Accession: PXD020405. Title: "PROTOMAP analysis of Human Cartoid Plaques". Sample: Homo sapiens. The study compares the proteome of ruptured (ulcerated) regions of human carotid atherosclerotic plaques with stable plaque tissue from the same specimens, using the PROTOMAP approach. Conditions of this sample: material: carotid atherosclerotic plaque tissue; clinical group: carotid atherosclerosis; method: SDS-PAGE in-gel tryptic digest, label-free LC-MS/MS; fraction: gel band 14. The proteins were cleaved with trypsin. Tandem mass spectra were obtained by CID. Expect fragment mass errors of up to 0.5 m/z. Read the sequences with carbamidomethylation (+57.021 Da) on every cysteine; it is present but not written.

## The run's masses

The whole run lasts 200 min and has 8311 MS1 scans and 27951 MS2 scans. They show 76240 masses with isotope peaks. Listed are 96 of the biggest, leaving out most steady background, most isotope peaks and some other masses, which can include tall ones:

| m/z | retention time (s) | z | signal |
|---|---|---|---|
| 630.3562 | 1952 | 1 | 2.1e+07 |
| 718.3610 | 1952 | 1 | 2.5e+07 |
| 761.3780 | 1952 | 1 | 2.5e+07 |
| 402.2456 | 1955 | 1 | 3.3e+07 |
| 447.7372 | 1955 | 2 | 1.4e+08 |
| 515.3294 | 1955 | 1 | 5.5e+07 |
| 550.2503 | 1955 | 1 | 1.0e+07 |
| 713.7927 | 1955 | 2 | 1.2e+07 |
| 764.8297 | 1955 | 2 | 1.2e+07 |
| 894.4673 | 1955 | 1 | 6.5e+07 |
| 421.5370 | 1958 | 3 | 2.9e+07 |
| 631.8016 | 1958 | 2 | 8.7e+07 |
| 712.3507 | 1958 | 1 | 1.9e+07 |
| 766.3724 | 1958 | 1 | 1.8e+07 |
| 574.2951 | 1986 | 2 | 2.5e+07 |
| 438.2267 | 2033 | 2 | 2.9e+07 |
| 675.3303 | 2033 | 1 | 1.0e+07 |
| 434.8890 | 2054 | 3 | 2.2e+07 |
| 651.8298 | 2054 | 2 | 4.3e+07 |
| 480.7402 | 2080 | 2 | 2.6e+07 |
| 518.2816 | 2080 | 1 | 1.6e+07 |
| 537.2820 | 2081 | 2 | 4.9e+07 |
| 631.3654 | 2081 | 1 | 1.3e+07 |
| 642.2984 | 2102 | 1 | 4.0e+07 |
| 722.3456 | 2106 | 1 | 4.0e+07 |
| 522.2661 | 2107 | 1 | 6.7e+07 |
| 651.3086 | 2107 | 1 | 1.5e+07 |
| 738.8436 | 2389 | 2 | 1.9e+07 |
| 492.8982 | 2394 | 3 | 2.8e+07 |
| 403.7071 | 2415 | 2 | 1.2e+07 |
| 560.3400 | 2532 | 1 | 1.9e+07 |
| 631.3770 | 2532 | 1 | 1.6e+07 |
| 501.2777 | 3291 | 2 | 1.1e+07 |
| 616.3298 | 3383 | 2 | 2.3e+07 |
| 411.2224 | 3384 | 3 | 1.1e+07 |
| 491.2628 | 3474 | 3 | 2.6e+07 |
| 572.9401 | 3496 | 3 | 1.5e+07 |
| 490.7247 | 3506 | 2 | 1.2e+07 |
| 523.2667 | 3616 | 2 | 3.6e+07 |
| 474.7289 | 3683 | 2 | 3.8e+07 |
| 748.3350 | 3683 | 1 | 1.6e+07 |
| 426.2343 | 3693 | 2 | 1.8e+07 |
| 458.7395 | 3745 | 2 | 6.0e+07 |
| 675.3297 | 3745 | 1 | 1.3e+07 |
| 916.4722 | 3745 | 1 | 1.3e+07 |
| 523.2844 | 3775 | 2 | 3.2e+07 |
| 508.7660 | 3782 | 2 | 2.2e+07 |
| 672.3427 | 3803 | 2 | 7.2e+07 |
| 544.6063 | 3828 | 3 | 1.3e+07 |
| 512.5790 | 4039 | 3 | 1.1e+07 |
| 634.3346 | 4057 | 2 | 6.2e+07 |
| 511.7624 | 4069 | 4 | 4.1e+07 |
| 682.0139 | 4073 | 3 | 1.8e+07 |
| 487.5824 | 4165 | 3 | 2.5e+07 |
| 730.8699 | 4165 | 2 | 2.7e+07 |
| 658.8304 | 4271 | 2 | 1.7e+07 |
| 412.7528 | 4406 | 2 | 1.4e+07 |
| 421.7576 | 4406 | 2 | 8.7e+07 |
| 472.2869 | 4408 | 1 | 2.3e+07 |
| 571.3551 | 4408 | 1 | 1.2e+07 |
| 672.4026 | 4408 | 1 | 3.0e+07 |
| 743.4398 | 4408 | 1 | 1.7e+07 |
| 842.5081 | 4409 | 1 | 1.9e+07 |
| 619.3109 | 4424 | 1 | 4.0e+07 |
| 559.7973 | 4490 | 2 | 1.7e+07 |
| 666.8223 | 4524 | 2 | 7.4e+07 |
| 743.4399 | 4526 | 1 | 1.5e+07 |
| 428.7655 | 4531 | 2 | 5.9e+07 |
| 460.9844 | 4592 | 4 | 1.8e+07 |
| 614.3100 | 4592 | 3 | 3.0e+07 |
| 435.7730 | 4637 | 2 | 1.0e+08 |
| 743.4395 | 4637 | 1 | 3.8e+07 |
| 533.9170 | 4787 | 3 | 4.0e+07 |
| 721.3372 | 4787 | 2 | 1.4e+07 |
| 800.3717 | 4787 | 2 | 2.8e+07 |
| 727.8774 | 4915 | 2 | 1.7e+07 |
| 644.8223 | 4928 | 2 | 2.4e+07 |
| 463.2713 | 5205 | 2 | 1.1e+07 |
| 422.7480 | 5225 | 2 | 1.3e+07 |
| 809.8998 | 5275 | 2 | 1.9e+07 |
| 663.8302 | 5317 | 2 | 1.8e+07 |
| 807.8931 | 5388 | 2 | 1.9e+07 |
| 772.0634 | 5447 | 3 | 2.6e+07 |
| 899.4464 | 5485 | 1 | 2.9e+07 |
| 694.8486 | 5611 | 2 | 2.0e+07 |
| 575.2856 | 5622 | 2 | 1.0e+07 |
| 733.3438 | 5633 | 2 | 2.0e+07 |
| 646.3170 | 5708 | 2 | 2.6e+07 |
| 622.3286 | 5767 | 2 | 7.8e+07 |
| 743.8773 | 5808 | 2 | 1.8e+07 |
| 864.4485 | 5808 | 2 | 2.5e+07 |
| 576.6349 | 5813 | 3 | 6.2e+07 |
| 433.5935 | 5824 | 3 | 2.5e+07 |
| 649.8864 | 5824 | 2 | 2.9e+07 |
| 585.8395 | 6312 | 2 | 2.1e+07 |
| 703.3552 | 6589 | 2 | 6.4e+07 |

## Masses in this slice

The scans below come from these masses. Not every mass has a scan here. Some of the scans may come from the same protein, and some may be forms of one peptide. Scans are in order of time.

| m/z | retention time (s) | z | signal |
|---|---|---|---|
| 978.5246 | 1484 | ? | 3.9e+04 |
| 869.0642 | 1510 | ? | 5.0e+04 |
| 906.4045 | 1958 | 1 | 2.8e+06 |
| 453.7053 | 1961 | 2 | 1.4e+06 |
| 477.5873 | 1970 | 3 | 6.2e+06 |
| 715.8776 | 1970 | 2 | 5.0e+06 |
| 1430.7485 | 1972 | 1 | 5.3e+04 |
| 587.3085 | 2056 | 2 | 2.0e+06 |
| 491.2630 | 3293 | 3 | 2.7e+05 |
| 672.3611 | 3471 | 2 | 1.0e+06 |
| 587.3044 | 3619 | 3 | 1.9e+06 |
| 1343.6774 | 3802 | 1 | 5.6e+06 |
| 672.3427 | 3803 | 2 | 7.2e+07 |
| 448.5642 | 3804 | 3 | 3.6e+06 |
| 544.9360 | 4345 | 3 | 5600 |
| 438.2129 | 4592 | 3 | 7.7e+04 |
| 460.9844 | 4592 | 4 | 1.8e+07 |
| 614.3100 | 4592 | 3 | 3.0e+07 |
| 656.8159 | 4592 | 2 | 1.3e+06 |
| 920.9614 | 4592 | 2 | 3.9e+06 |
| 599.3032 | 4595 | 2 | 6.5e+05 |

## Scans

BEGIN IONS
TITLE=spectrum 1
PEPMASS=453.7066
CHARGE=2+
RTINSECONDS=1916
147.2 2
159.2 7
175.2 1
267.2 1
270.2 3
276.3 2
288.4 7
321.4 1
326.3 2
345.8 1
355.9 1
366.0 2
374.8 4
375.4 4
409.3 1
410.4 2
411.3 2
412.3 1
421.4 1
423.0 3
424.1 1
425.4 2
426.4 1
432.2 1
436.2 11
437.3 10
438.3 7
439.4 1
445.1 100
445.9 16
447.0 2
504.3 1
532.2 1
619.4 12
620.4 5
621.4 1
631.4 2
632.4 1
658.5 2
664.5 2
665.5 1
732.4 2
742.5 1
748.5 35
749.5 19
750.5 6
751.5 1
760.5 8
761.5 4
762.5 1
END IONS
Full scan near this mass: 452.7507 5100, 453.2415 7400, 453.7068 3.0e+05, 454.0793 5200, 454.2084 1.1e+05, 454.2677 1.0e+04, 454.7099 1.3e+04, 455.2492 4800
What it could be:
  GTEDEVEK (probable, 90%)
From: Tropomyosin beta chain (TPM2, P07951)
Ions assigned: 147.2 is y1, 159.2 is b2, 270.2 is b3-H2O, 288.4 is b3, 366.0 is y6-H2O++, 374.8 is y6++, 375.4 is y3, 445.1 is parent-H2O++, 619.4 is y5, 620.4 is y5 M+1, 631.4 is b6, 632.4 is b6 M+1, 732.4 is a7, 748.5 is y6, 749.5 is y6 M+1, 760.5 is b7, 761.5 is b7 M+1

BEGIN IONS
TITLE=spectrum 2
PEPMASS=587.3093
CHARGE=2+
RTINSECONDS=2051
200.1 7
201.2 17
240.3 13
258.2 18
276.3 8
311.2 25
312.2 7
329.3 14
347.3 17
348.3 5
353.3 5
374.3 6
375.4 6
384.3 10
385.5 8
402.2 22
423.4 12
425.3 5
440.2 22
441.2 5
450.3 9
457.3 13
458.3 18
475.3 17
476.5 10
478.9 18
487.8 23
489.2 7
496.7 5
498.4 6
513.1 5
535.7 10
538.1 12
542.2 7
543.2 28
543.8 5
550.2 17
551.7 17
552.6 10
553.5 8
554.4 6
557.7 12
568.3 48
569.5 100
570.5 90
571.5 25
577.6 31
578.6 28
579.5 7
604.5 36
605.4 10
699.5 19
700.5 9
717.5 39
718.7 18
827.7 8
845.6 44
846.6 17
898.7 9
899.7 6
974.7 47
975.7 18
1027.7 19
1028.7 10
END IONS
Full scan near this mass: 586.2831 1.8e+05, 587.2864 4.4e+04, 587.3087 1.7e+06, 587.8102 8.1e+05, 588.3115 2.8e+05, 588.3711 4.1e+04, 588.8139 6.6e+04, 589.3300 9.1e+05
What it could be:
  AQEKLEQAEK (confident, 99%)
From: Tropomyosin beta chain (TPM2, P07951)
Ions assigned: 200.1 is b2, 276.3 is y2, 311.2 is b3-H2O, 329.3 is b3, 347.3 is y3, 423.4 is y7++, 457.3 is b4, 458.3 is y4-NH3, 475.3 is y4, 487.8 is y8++, 604.5 is y5, 605.4 is y5 M+1, 699.5 is b6, 700.5 is b6 M+1, 717.5 is y6, 845.6 is y7, 846.6 is y7 M+1, 898.7 is b8, 899.7 is b8 M+1, 974.7 is y8, 975.7 is y8 M+1, 1027.7 is b9, 1028.7 is b9 M+1

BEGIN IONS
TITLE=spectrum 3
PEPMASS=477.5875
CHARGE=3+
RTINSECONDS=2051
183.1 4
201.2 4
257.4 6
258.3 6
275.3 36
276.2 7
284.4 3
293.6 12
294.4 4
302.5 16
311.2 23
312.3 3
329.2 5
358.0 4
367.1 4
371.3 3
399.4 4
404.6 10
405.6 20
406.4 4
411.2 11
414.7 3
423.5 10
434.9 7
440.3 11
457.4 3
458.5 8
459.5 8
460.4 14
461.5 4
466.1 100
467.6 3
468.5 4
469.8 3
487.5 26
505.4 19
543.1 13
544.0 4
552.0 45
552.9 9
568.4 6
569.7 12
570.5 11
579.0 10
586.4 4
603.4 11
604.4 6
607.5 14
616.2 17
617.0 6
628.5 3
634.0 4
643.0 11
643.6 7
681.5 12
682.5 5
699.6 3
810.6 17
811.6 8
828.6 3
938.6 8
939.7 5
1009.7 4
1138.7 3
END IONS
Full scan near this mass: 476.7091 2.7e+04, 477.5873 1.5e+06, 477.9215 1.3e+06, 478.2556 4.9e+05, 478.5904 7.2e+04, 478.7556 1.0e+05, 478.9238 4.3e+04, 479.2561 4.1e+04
What it could be:
  EAQEKLEQAEKK (confident, 99%)
From: Tropomyosin beta chain (TPM2, P07951)
Ions assigned: 183.1 is b2-H2O, 201.2 is b2, 257.4 is y2-H2O, 258.3 is y2-NH3, 275.3 is y2, 302.5 is y5++, 311.2 is b3-H2O, 329.2 is b3, 411.2 is y10+++, 423.5 is y7++, 440.3 is b4-H2O, 457.4 is y4-H2O, 458.5 is b4 or y4-NH3, 487.5 is y8++, 505.4 is b9-H2O++, 543.1 is y9-H2O++, 552.0 is y9++, 568.4 is b5-H2O, 579.0 is b10++, 603.4 is y5, 604.4 is y5 M+1, 616.2 is y10++, 681.5 is b6-H2O, 682.5 is b6-H2O M+1, 699.6 is b6, 938.6 is b8-H2O, 939.7 is b8-H2O M+1, 1138.7 is b10-H2O

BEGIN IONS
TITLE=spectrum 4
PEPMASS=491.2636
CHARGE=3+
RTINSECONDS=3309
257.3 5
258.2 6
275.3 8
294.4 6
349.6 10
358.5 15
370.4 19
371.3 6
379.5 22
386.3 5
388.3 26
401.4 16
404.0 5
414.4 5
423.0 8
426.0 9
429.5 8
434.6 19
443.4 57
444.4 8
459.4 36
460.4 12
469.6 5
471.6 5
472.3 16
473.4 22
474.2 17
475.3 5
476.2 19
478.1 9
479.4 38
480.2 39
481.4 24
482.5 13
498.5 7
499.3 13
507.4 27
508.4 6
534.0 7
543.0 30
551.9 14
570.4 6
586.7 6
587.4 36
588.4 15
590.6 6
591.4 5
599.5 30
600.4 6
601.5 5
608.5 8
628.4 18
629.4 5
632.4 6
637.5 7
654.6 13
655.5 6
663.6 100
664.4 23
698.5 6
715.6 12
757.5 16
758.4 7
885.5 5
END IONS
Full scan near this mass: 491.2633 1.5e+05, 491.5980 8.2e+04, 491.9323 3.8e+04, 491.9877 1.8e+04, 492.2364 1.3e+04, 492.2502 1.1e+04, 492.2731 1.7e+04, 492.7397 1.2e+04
What it could be:
  KQLEEEQQALQK (confident, 99%)
From: Tropomyosin beta chain (TPM2, P07951)
Ions assigned: 258.2 is y2-NH3, 275.3 is y2, 358.5 is y6++, 379.5 is b6++, 388.3 is y3, 423.0 is y7++, 443.4 is b7++, 459.4 is y4, 460.4 is y4 M+1, 481.4 is b4-H2O, 499.3 is b4, 507.4 is b8++, 543.0 is b9++, 551.9 is y9++, 570.4 is y5-NH3, 587.4 is y5, 588.4 is y5 M+1, 599.5 is b10++ or y10-H2O++, 608.5 is y10++, 628.4 is b5, 629.4 is b5 M+1, 654.6 is b11-H2O++, 663.6 is b11++, 698.5 is y6-NH3, 715.6 is y6, 757.5 is b6, 758.4 is b6 M+1, 885.5 is b7

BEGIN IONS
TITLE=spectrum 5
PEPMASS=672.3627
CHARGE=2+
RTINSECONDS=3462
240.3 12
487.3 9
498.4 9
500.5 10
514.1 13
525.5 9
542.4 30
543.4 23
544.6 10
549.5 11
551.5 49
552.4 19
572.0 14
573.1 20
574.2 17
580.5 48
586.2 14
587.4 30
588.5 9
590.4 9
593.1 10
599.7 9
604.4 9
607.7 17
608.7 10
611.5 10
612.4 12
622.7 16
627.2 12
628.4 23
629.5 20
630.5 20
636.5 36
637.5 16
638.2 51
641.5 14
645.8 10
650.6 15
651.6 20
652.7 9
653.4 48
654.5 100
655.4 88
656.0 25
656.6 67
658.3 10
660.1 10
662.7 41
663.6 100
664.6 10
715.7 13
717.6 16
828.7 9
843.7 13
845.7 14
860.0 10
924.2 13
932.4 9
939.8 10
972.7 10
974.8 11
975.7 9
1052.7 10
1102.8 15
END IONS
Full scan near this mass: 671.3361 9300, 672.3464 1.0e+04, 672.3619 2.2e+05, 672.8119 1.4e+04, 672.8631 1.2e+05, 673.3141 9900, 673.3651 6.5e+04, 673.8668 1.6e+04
What it could be:
  LEEEQQALQKK (confident, 99%)
From: Tropomyosin beta chain (TPM2, P07951)
Ions assigned: 498.4 is y4-H2O, 551.5 is y9++, 587.4 is y5, 588.5 is y5 M+1, 663.6 is parent-H2O++, 972.7 is y8

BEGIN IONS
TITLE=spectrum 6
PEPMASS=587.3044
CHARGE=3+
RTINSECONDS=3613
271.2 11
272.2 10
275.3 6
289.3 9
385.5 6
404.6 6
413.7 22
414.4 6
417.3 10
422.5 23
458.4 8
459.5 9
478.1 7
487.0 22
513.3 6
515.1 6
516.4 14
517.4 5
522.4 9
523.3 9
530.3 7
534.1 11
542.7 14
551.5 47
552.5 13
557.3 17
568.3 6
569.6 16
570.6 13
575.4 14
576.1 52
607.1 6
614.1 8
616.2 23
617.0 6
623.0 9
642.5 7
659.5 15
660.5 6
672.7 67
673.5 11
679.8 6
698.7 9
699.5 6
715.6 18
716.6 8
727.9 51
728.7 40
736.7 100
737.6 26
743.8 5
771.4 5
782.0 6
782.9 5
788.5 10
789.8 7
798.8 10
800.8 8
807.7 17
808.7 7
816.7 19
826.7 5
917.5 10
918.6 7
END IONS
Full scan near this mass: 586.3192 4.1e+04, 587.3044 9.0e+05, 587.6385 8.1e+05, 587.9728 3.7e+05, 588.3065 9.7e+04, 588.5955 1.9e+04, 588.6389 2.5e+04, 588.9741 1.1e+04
What it could be:
  CKQLEEEQQALQKK (confident, 99%)
From: Tropomyosin beta chain (TPM2, P07951)
Ions assigned: 271.2 is b2-H2O, 275.3 is y2, 289.3 is b2, 385.5 is y3-H2O, 417.3 is b3, 422.5 is y7++, 459.5 is b7++, 487.0 is y8++, 513.3 is b4-NH3, 516.4 is y4, 517.4 is y4 M+1, 523.3 is b8++, 530.3 is b4, 551.5 is y9++, 616.2 is y10++, 623.0 is b10++, 642.5 is b5-NH3, 659.5 is b5, 660.5 is b5 M+1, 672.7 is y11++, 715.6 is y6, 716.6 is y6 M+1, 736.7 is y12++, 771.4 is b6-NH3, 788.5 is b6, 800.8 is y13++, 807.7 is b13++, 917.5 is b7, 918.6 is b7 M+1

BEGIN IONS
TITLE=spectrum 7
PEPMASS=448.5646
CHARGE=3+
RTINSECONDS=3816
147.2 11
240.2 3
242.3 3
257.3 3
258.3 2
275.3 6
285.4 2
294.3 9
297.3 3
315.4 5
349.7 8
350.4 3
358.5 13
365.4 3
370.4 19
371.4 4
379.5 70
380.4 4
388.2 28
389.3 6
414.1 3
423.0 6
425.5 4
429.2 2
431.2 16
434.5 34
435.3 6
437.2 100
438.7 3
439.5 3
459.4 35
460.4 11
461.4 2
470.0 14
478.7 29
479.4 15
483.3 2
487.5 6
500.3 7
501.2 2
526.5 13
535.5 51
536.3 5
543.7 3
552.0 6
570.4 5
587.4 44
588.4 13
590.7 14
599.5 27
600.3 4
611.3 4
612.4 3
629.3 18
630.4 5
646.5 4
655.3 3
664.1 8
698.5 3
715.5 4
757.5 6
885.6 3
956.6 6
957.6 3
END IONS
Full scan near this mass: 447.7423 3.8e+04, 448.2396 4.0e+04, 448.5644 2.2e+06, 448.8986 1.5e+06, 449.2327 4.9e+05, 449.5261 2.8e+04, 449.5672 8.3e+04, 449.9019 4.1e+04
Against scan 4, the neutral mass is about 128.10 Da lighter. Shared peaks include that scan's y2, y3, y4, y5, y6, y6++, y7++ and y9++. Moved by the same mass, divided by the ion's charge: scan 4's b5 to 500.3 (b4 here), b6 to 629.3 (b5 here), b7 to 757.5 (b6 here), b7++ to 379.5 (b6++ here), b9++ to 478.7 (b8++ here).
What it could be:
  QLEEEQQALQK (confident, 99%)
From: Tropomyosin beta chain (TPM2, P07951)
Ions assigned: 147.2 is y1, 242.3 is b2, 275.3 is y2, 294.3 is y5++, 358.5 is y6++, 370.4 is b6-H2O++, 379.5 is b6++, 388.2 is y3, 389.3 is y3 M+1, 423.0 is y7++, 434.5 is b7-H2O++, 459.4 is y4, 460.4 is y4 M+1, 470.0 is b8-H2O++, 478.7 is b8++, 483.3 is b4-NH3, 487.5 is y8++, 500.3 is b4, 501.2 is b4 M+1, 526.5 is b9-H2O++, 535.5 is b9++, 552.0 is y9++, 570.4 is y5-NH3, 587.4 is y5, 588.4 is y5 M+1, 599.5 is b10++ or y10-H2O++, 611.3 is b5-H2O, 629.3 is b5, 630.4 is b5 M+1, 715.5 is y6, 757.5 is b6

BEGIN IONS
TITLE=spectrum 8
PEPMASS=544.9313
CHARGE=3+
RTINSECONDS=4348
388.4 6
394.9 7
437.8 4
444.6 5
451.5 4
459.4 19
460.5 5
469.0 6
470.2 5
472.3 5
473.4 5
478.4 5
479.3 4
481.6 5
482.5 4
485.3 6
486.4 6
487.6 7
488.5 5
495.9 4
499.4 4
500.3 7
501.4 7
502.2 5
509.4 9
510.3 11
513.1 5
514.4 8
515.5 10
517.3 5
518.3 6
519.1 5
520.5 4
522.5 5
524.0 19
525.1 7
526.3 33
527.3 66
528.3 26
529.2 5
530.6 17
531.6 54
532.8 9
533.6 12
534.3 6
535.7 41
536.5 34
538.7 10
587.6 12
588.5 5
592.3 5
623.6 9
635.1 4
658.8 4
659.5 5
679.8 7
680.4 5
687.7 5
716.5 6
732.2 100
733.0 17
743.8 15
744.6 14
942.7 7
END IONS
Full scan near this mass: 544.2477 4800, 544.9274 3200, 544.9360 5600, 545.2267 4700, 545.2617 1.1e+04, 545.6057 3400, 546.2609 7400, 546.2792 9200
What it could be:
  CKQLEEEQQ[Deamidated]ALQK (possible, 50%)
  CKQLEEEQ[Deamidated]QALQK (unlikely, 35%)
From: Tropomyosin beta chain (TPM2, P07951)
Ions assigned for the leading candidate: 388.4 is y3, 459.4 is y4 or b7++, 587.6 is b9++, 623.6 is b10++, 716.5 is y6, 743.8 is b12++

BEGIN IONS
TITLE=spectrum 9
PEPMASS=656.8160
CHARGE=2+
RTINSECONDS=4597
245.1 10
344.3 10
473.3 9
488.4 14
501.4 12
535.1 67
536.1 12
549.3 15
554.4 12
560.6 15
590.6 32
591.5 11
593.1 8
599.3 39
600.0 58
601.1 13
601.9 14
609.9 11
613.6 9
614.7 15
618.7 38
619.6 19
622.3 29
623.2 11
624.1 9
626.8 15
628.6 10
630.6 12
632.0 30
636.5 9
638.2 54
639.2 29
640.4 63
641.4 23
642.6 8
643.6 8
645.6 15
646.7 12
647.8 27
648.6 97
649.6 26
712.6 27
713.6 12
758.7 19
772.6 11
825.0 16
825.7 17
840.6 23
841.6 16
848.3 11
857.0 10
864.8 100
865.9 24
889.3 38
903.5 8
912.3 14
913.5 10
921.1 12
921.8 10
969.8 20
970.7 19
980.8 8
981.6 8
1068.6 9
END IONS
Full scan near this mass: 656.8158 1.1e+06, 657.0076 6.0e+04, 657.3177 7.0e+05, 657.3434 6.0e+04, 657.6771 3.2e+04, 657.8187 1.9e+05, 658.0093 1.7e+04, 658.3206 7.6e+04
What it could be:
  DEVEKYSESVK (confident, 99%)
From: Tropomyosin beta chain (TPM2, P07951)
Ions assigned: 245.1 is b2, 344.3 is b3, 473.3 is b4, 535.1 is y9++, 549.3 is y5, 599.3 is y10++, 712.6 is y6, 713.6 is y6 M+1, 840.6 is y7, 841.6 is y7 M+1, 969.8 is y8, 1068.6 is y9

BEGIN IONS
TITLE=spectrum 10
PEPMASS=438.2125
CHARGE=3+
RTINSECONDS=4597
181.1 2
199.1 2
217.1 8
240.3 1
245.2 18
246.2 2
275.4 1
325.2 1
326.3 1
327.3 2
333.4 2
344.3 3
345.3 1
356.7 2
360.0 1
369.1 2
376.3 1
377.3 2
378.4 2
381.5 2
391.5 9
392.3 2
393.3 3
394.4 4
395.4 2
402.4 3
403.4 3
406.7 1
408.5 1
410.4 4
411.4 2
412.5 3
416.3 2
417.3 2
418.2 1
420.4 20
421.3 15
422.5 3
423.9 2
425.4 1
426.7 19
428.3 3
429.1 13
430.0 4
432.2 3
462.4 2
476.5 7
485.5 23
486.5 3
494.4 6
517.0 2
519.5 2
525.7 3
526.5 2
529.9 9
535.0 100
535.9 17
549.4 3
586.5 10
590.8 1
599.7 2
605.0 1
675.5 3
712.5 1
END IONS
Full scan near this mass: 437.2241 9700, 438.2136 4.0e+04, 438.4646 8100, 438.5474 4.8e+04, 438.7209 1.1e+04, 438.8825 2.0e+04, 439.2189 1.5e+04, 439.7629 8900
Same neutral mass as scan 9, at another charge and at about the same time. Shared peaks include scan 9's b2, b3, y5 and y9++.
What it could be:
  DEVEKYSESVK (confident, 99%)
From: Tropomyosin beta chain (TPM2, P07951)
Ions assigned: 217.1 is a2, 245.2 is b2, 333.4 is y3, 344.3 is b3, 426.7 is b7++, 462.4 is y4, 485.5 is y8++, 535.0 is y9++, 549.4 is y5

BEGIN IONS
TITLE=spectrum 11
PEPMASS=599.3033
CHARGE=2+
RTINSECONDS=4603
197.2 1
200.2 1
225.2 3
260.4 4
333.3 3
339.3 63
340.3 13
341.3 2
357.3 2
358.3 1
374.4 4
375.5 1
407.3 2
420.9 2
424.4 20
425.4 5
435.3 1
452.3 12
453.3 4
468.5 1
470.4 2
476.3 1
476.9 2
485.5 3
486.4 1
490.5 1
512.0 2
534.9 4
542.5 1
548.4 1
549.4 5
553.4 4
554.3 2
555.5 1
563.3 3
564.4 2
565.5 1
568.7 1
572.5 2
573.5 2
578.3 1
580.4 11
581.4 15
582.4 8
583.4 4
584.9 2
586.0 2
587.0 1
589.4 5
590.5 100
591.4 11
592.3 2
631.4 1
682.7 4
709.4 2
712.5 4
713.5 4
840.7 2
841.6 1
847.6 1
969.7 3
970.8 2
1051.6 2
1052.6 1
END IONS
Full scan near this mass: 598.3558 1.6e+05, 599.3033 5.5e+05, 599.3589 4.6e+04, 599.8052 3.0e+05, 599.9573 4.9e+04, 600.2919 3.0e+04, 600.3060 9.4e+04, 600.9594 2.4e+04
Compared with scan 10, the neutral mass is about 115.02 Da lighter. Recurring here: scan 10's y3, y5, y8++ and y9++.
What it could be:
  EVEKYSESVK (confident, 99%)
From: Tropomyosin beta chain (TPM2, P07951)
Ions assigned: 333.3 is y3, 420.9 is y7++, 424.4 is b7-H2O++, 485.5 is y8++, 534.9 is y9++, 549.4 is y5, 590.5 is parent-H2O++, 712.5 is y6, 969.7 is y8, 970.8 is y8 M+1

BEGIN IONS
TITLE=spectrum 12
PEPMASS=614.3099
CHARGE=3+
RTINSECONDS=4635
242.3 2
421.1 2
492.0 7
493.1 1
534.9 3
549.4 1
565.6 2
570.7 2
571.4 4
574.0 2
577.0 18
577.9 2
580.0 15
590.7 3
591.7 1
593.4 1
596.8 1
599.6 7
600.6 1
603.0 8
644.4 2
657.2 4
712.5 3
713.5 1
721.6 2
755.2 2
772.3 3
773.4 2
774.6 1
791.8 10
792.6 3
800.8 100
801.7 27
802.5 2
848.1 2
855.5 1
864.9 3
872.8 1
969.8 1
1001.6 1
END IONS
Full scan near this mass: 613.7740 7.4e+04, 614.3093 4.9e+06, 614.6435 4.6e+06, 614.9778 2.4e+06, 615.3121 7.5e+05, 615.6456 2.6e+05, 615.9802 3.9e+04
Relative to scan 9, this peptide measures about 528.29 Da heavier. The two peak together, so the shorter may have broken off the longer in the ion source. Shared peaks include scan 9's y6, y9++ and y10++.
What it could be:
  LKGTEDEVEKYSESVK (confident, 99%)
From: Tropomyosin beta chain (TPM2, P07951)
Ions assigned: 242.3 is b2, 421.1 is y7++, 534.9 is y9++, 577.0 is y15+++, 599.6 is y10++, 644.4 is b6, 657.2 is y11++, 712.5 is y6, 713.5 is y6 M+1, 721.6 is y12++, 772.3 is y13++, 791.8 is y14-H2O++ or y14-NH3++, 800.8 is y14++, 864.9 is y15++

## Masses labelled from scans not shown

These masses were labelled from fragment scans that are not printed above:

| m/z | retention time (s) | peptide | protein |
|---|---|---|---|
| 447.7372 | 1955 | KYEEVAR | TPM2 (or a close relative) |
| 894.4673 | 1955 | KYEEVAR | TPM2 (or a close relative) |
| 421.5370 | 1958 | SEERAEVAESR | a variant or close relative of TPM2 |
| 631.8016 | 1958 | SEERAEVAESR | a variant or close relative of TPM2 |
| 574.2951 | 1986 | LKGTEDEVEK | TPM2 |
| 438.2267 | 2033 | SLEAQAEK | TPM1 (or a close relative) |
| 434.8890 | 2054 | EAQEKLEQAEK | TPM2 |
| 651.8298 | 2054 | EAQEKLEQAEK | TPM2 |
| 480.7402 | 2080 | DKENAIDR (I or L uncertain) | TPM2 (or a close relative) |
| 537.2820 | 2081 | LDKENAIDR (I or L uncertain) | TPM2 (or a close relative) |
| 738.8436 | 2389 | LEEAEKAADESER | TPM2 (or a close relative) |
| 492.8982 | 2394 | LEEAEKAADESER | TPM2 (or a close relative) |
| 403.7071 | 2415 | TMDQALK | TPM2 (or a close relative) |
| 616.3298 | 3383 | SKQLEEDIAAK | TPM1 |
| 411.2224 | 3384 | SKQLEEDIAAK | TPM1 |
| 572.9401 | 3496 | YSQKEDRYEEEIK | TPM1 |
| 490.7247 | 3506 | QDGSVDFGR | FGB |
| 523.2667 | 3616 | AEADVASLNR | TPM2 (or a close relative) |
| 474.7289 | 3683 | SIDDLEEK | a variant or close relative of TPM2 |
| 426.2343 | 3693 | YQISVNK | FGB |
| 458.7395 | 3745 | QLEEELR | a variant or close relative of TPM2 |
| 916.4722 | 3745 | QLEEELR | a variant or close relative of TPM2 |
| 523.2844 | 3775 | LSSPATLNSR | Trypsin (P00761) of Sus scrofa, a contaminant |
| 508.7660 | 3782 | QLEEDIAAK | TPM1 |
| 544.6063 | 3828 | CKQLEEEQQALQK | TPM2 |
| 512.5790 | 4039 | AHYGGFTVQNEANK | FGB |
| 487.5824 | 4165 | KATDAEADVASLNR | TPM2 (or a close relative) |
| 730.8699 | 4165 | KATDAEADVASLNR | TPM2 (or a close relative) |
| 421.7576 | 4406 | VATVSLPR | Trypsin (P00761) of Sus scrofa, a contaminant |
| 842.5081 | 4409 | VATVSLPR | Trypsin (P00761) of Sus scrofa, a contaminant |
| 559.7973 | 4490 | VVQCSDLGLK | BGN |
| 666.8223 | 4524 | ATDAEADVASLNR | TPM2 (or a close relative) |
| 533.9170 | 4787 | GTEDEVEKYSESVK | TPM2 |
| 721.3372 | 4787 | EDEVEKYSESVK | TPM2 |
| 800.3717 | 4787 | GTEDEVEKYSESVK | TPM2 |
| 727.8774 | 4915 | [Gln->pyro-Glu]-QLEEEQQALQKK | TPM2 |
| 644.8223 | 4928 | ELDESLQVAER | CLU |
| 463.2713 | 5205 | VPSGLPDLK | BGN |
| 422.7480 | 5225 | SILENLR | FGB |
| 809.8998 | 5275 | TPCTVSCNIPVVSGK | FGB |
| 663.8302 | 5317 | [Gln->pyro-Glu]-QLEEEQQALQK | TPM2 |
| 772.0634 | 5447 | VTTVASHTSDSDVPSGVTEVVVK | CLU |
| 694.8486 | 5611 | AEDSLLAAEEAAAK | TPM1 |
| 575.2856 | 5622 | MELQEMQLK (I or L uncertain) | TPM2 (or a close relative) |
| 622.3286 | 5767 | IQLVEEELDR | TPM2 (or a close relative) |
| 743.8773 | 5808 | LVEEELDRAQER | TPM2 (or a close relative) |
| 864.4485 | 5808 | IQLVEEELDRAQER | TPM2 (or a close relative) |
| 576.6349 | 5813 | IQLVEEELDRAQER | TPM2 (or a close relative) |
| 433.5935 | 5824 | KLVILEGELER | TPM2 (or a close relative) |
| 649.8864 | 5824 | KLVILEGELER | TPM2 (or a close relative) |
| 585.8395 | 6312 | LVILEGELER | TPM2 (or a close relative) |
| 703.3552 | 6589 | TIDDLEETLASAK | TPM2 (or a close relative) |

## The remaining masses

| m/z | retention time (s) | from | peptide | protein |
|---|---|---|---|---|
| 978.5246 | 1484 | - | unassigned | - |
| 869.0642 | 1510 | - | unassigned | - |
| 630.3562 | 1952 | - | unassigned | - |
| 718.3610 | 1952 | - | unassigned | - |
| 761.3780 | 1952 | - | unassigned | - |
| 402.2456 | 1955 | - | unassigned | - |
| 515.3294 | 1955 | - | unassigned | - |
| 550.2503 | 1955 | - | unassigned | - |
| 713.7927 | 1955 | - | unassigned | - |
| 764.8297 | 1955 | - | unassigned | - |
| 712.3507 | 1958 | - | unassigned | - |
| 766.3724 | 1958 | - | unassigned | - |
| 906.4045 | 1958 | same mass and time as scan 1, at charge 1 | GTEDEVEK | TPM2 |
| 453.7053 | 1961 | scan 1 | GTEDEVEK | TPM2 |
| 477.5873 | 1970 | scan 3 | EAQEKLEQAEKK | TPM2 |
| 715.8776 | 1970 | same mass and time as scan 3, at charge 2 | EAQEKLEQAEKK | TPM2 |
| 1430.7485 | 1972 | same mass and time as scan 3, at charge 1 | EAQEKLEQAEKK | TPM2 |
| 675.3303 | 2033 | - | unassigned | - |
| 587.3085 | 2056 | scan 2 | AQEKLEQAEK | TPM2 |
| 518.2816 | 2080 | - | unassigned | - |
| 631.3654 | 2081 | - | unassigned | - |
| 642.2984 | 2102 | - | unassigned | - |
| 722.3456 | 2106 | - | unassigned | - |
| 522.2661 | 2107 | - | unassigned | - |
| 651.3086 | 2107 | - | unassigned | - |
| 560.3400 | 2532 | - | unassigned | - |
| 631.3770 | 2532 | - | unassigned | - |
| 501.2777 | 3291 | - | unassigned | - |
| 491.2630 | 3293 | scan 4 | KQLEEEQQALQK | TPM2 |
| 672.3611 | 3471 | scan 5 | LEEEQQALQKK | TPM2 |
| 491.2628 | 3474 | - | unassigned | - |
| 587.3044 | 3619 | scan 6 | CKQLEEEQQALQKK | TPM2 |
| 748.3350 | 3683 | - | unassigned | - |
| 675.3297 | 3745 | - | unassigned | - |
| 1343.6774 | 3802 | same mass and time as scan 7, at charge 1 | QLEEEQQALQK | TPM2 |
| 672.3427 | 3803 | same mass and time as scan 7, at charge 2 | QLEEEQQALQK | TPM2 |
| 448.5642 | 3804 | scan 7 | QLEEEQQALQK | TPM2 |
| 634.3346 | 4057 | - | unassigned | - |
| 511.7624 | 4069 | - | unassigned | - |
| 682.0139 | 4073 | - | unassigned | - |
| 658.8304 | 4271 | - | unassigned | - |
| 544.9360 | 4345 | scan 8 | CKQLEEEQQ[Deamidated]ALQK (site uncertain) | TPM2 |
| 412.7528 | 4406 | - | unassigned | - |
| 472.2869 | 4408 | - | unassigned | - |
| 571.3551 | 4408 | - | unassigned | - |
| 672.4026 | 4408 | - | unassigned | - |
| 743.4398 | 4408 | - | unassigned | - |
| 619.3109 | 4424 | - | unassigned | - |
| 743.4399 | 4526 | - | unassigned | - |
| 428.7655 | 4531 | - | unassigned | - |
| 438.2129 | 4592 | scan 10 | DEVEKYSESVK | TPM2 |
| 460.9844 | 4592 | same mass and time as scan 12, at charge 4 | LKGTEDEVEKYSESVK | TPM2 |
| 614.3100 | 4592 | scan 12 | LKGTEDEVEKYSESVK | TPM2 |
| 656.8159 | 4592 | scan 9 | DEVEKYSESVK | TPM2 |
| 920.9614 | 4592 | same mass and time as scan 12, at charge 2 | LKGTEDEVEKYSESVK | TPM2 |
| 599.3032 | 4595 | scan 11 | EVEKYSESVK | TPM2 |
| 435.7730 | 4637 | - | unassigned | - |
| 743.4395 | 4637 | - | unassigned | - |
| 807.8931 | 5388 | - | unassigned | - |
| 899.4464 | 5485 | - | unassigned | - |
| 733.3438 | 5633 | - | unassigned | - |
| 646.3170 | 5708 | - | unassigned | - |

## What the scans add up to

- Scans 1, 2, 3, 4, 5, 6, 7, 8, 9, 10, 11 and 12: 11 peptides of Tropomyosin beta chain (TPM2, P07951). These scans cover residues 36-77 of its 284 residues.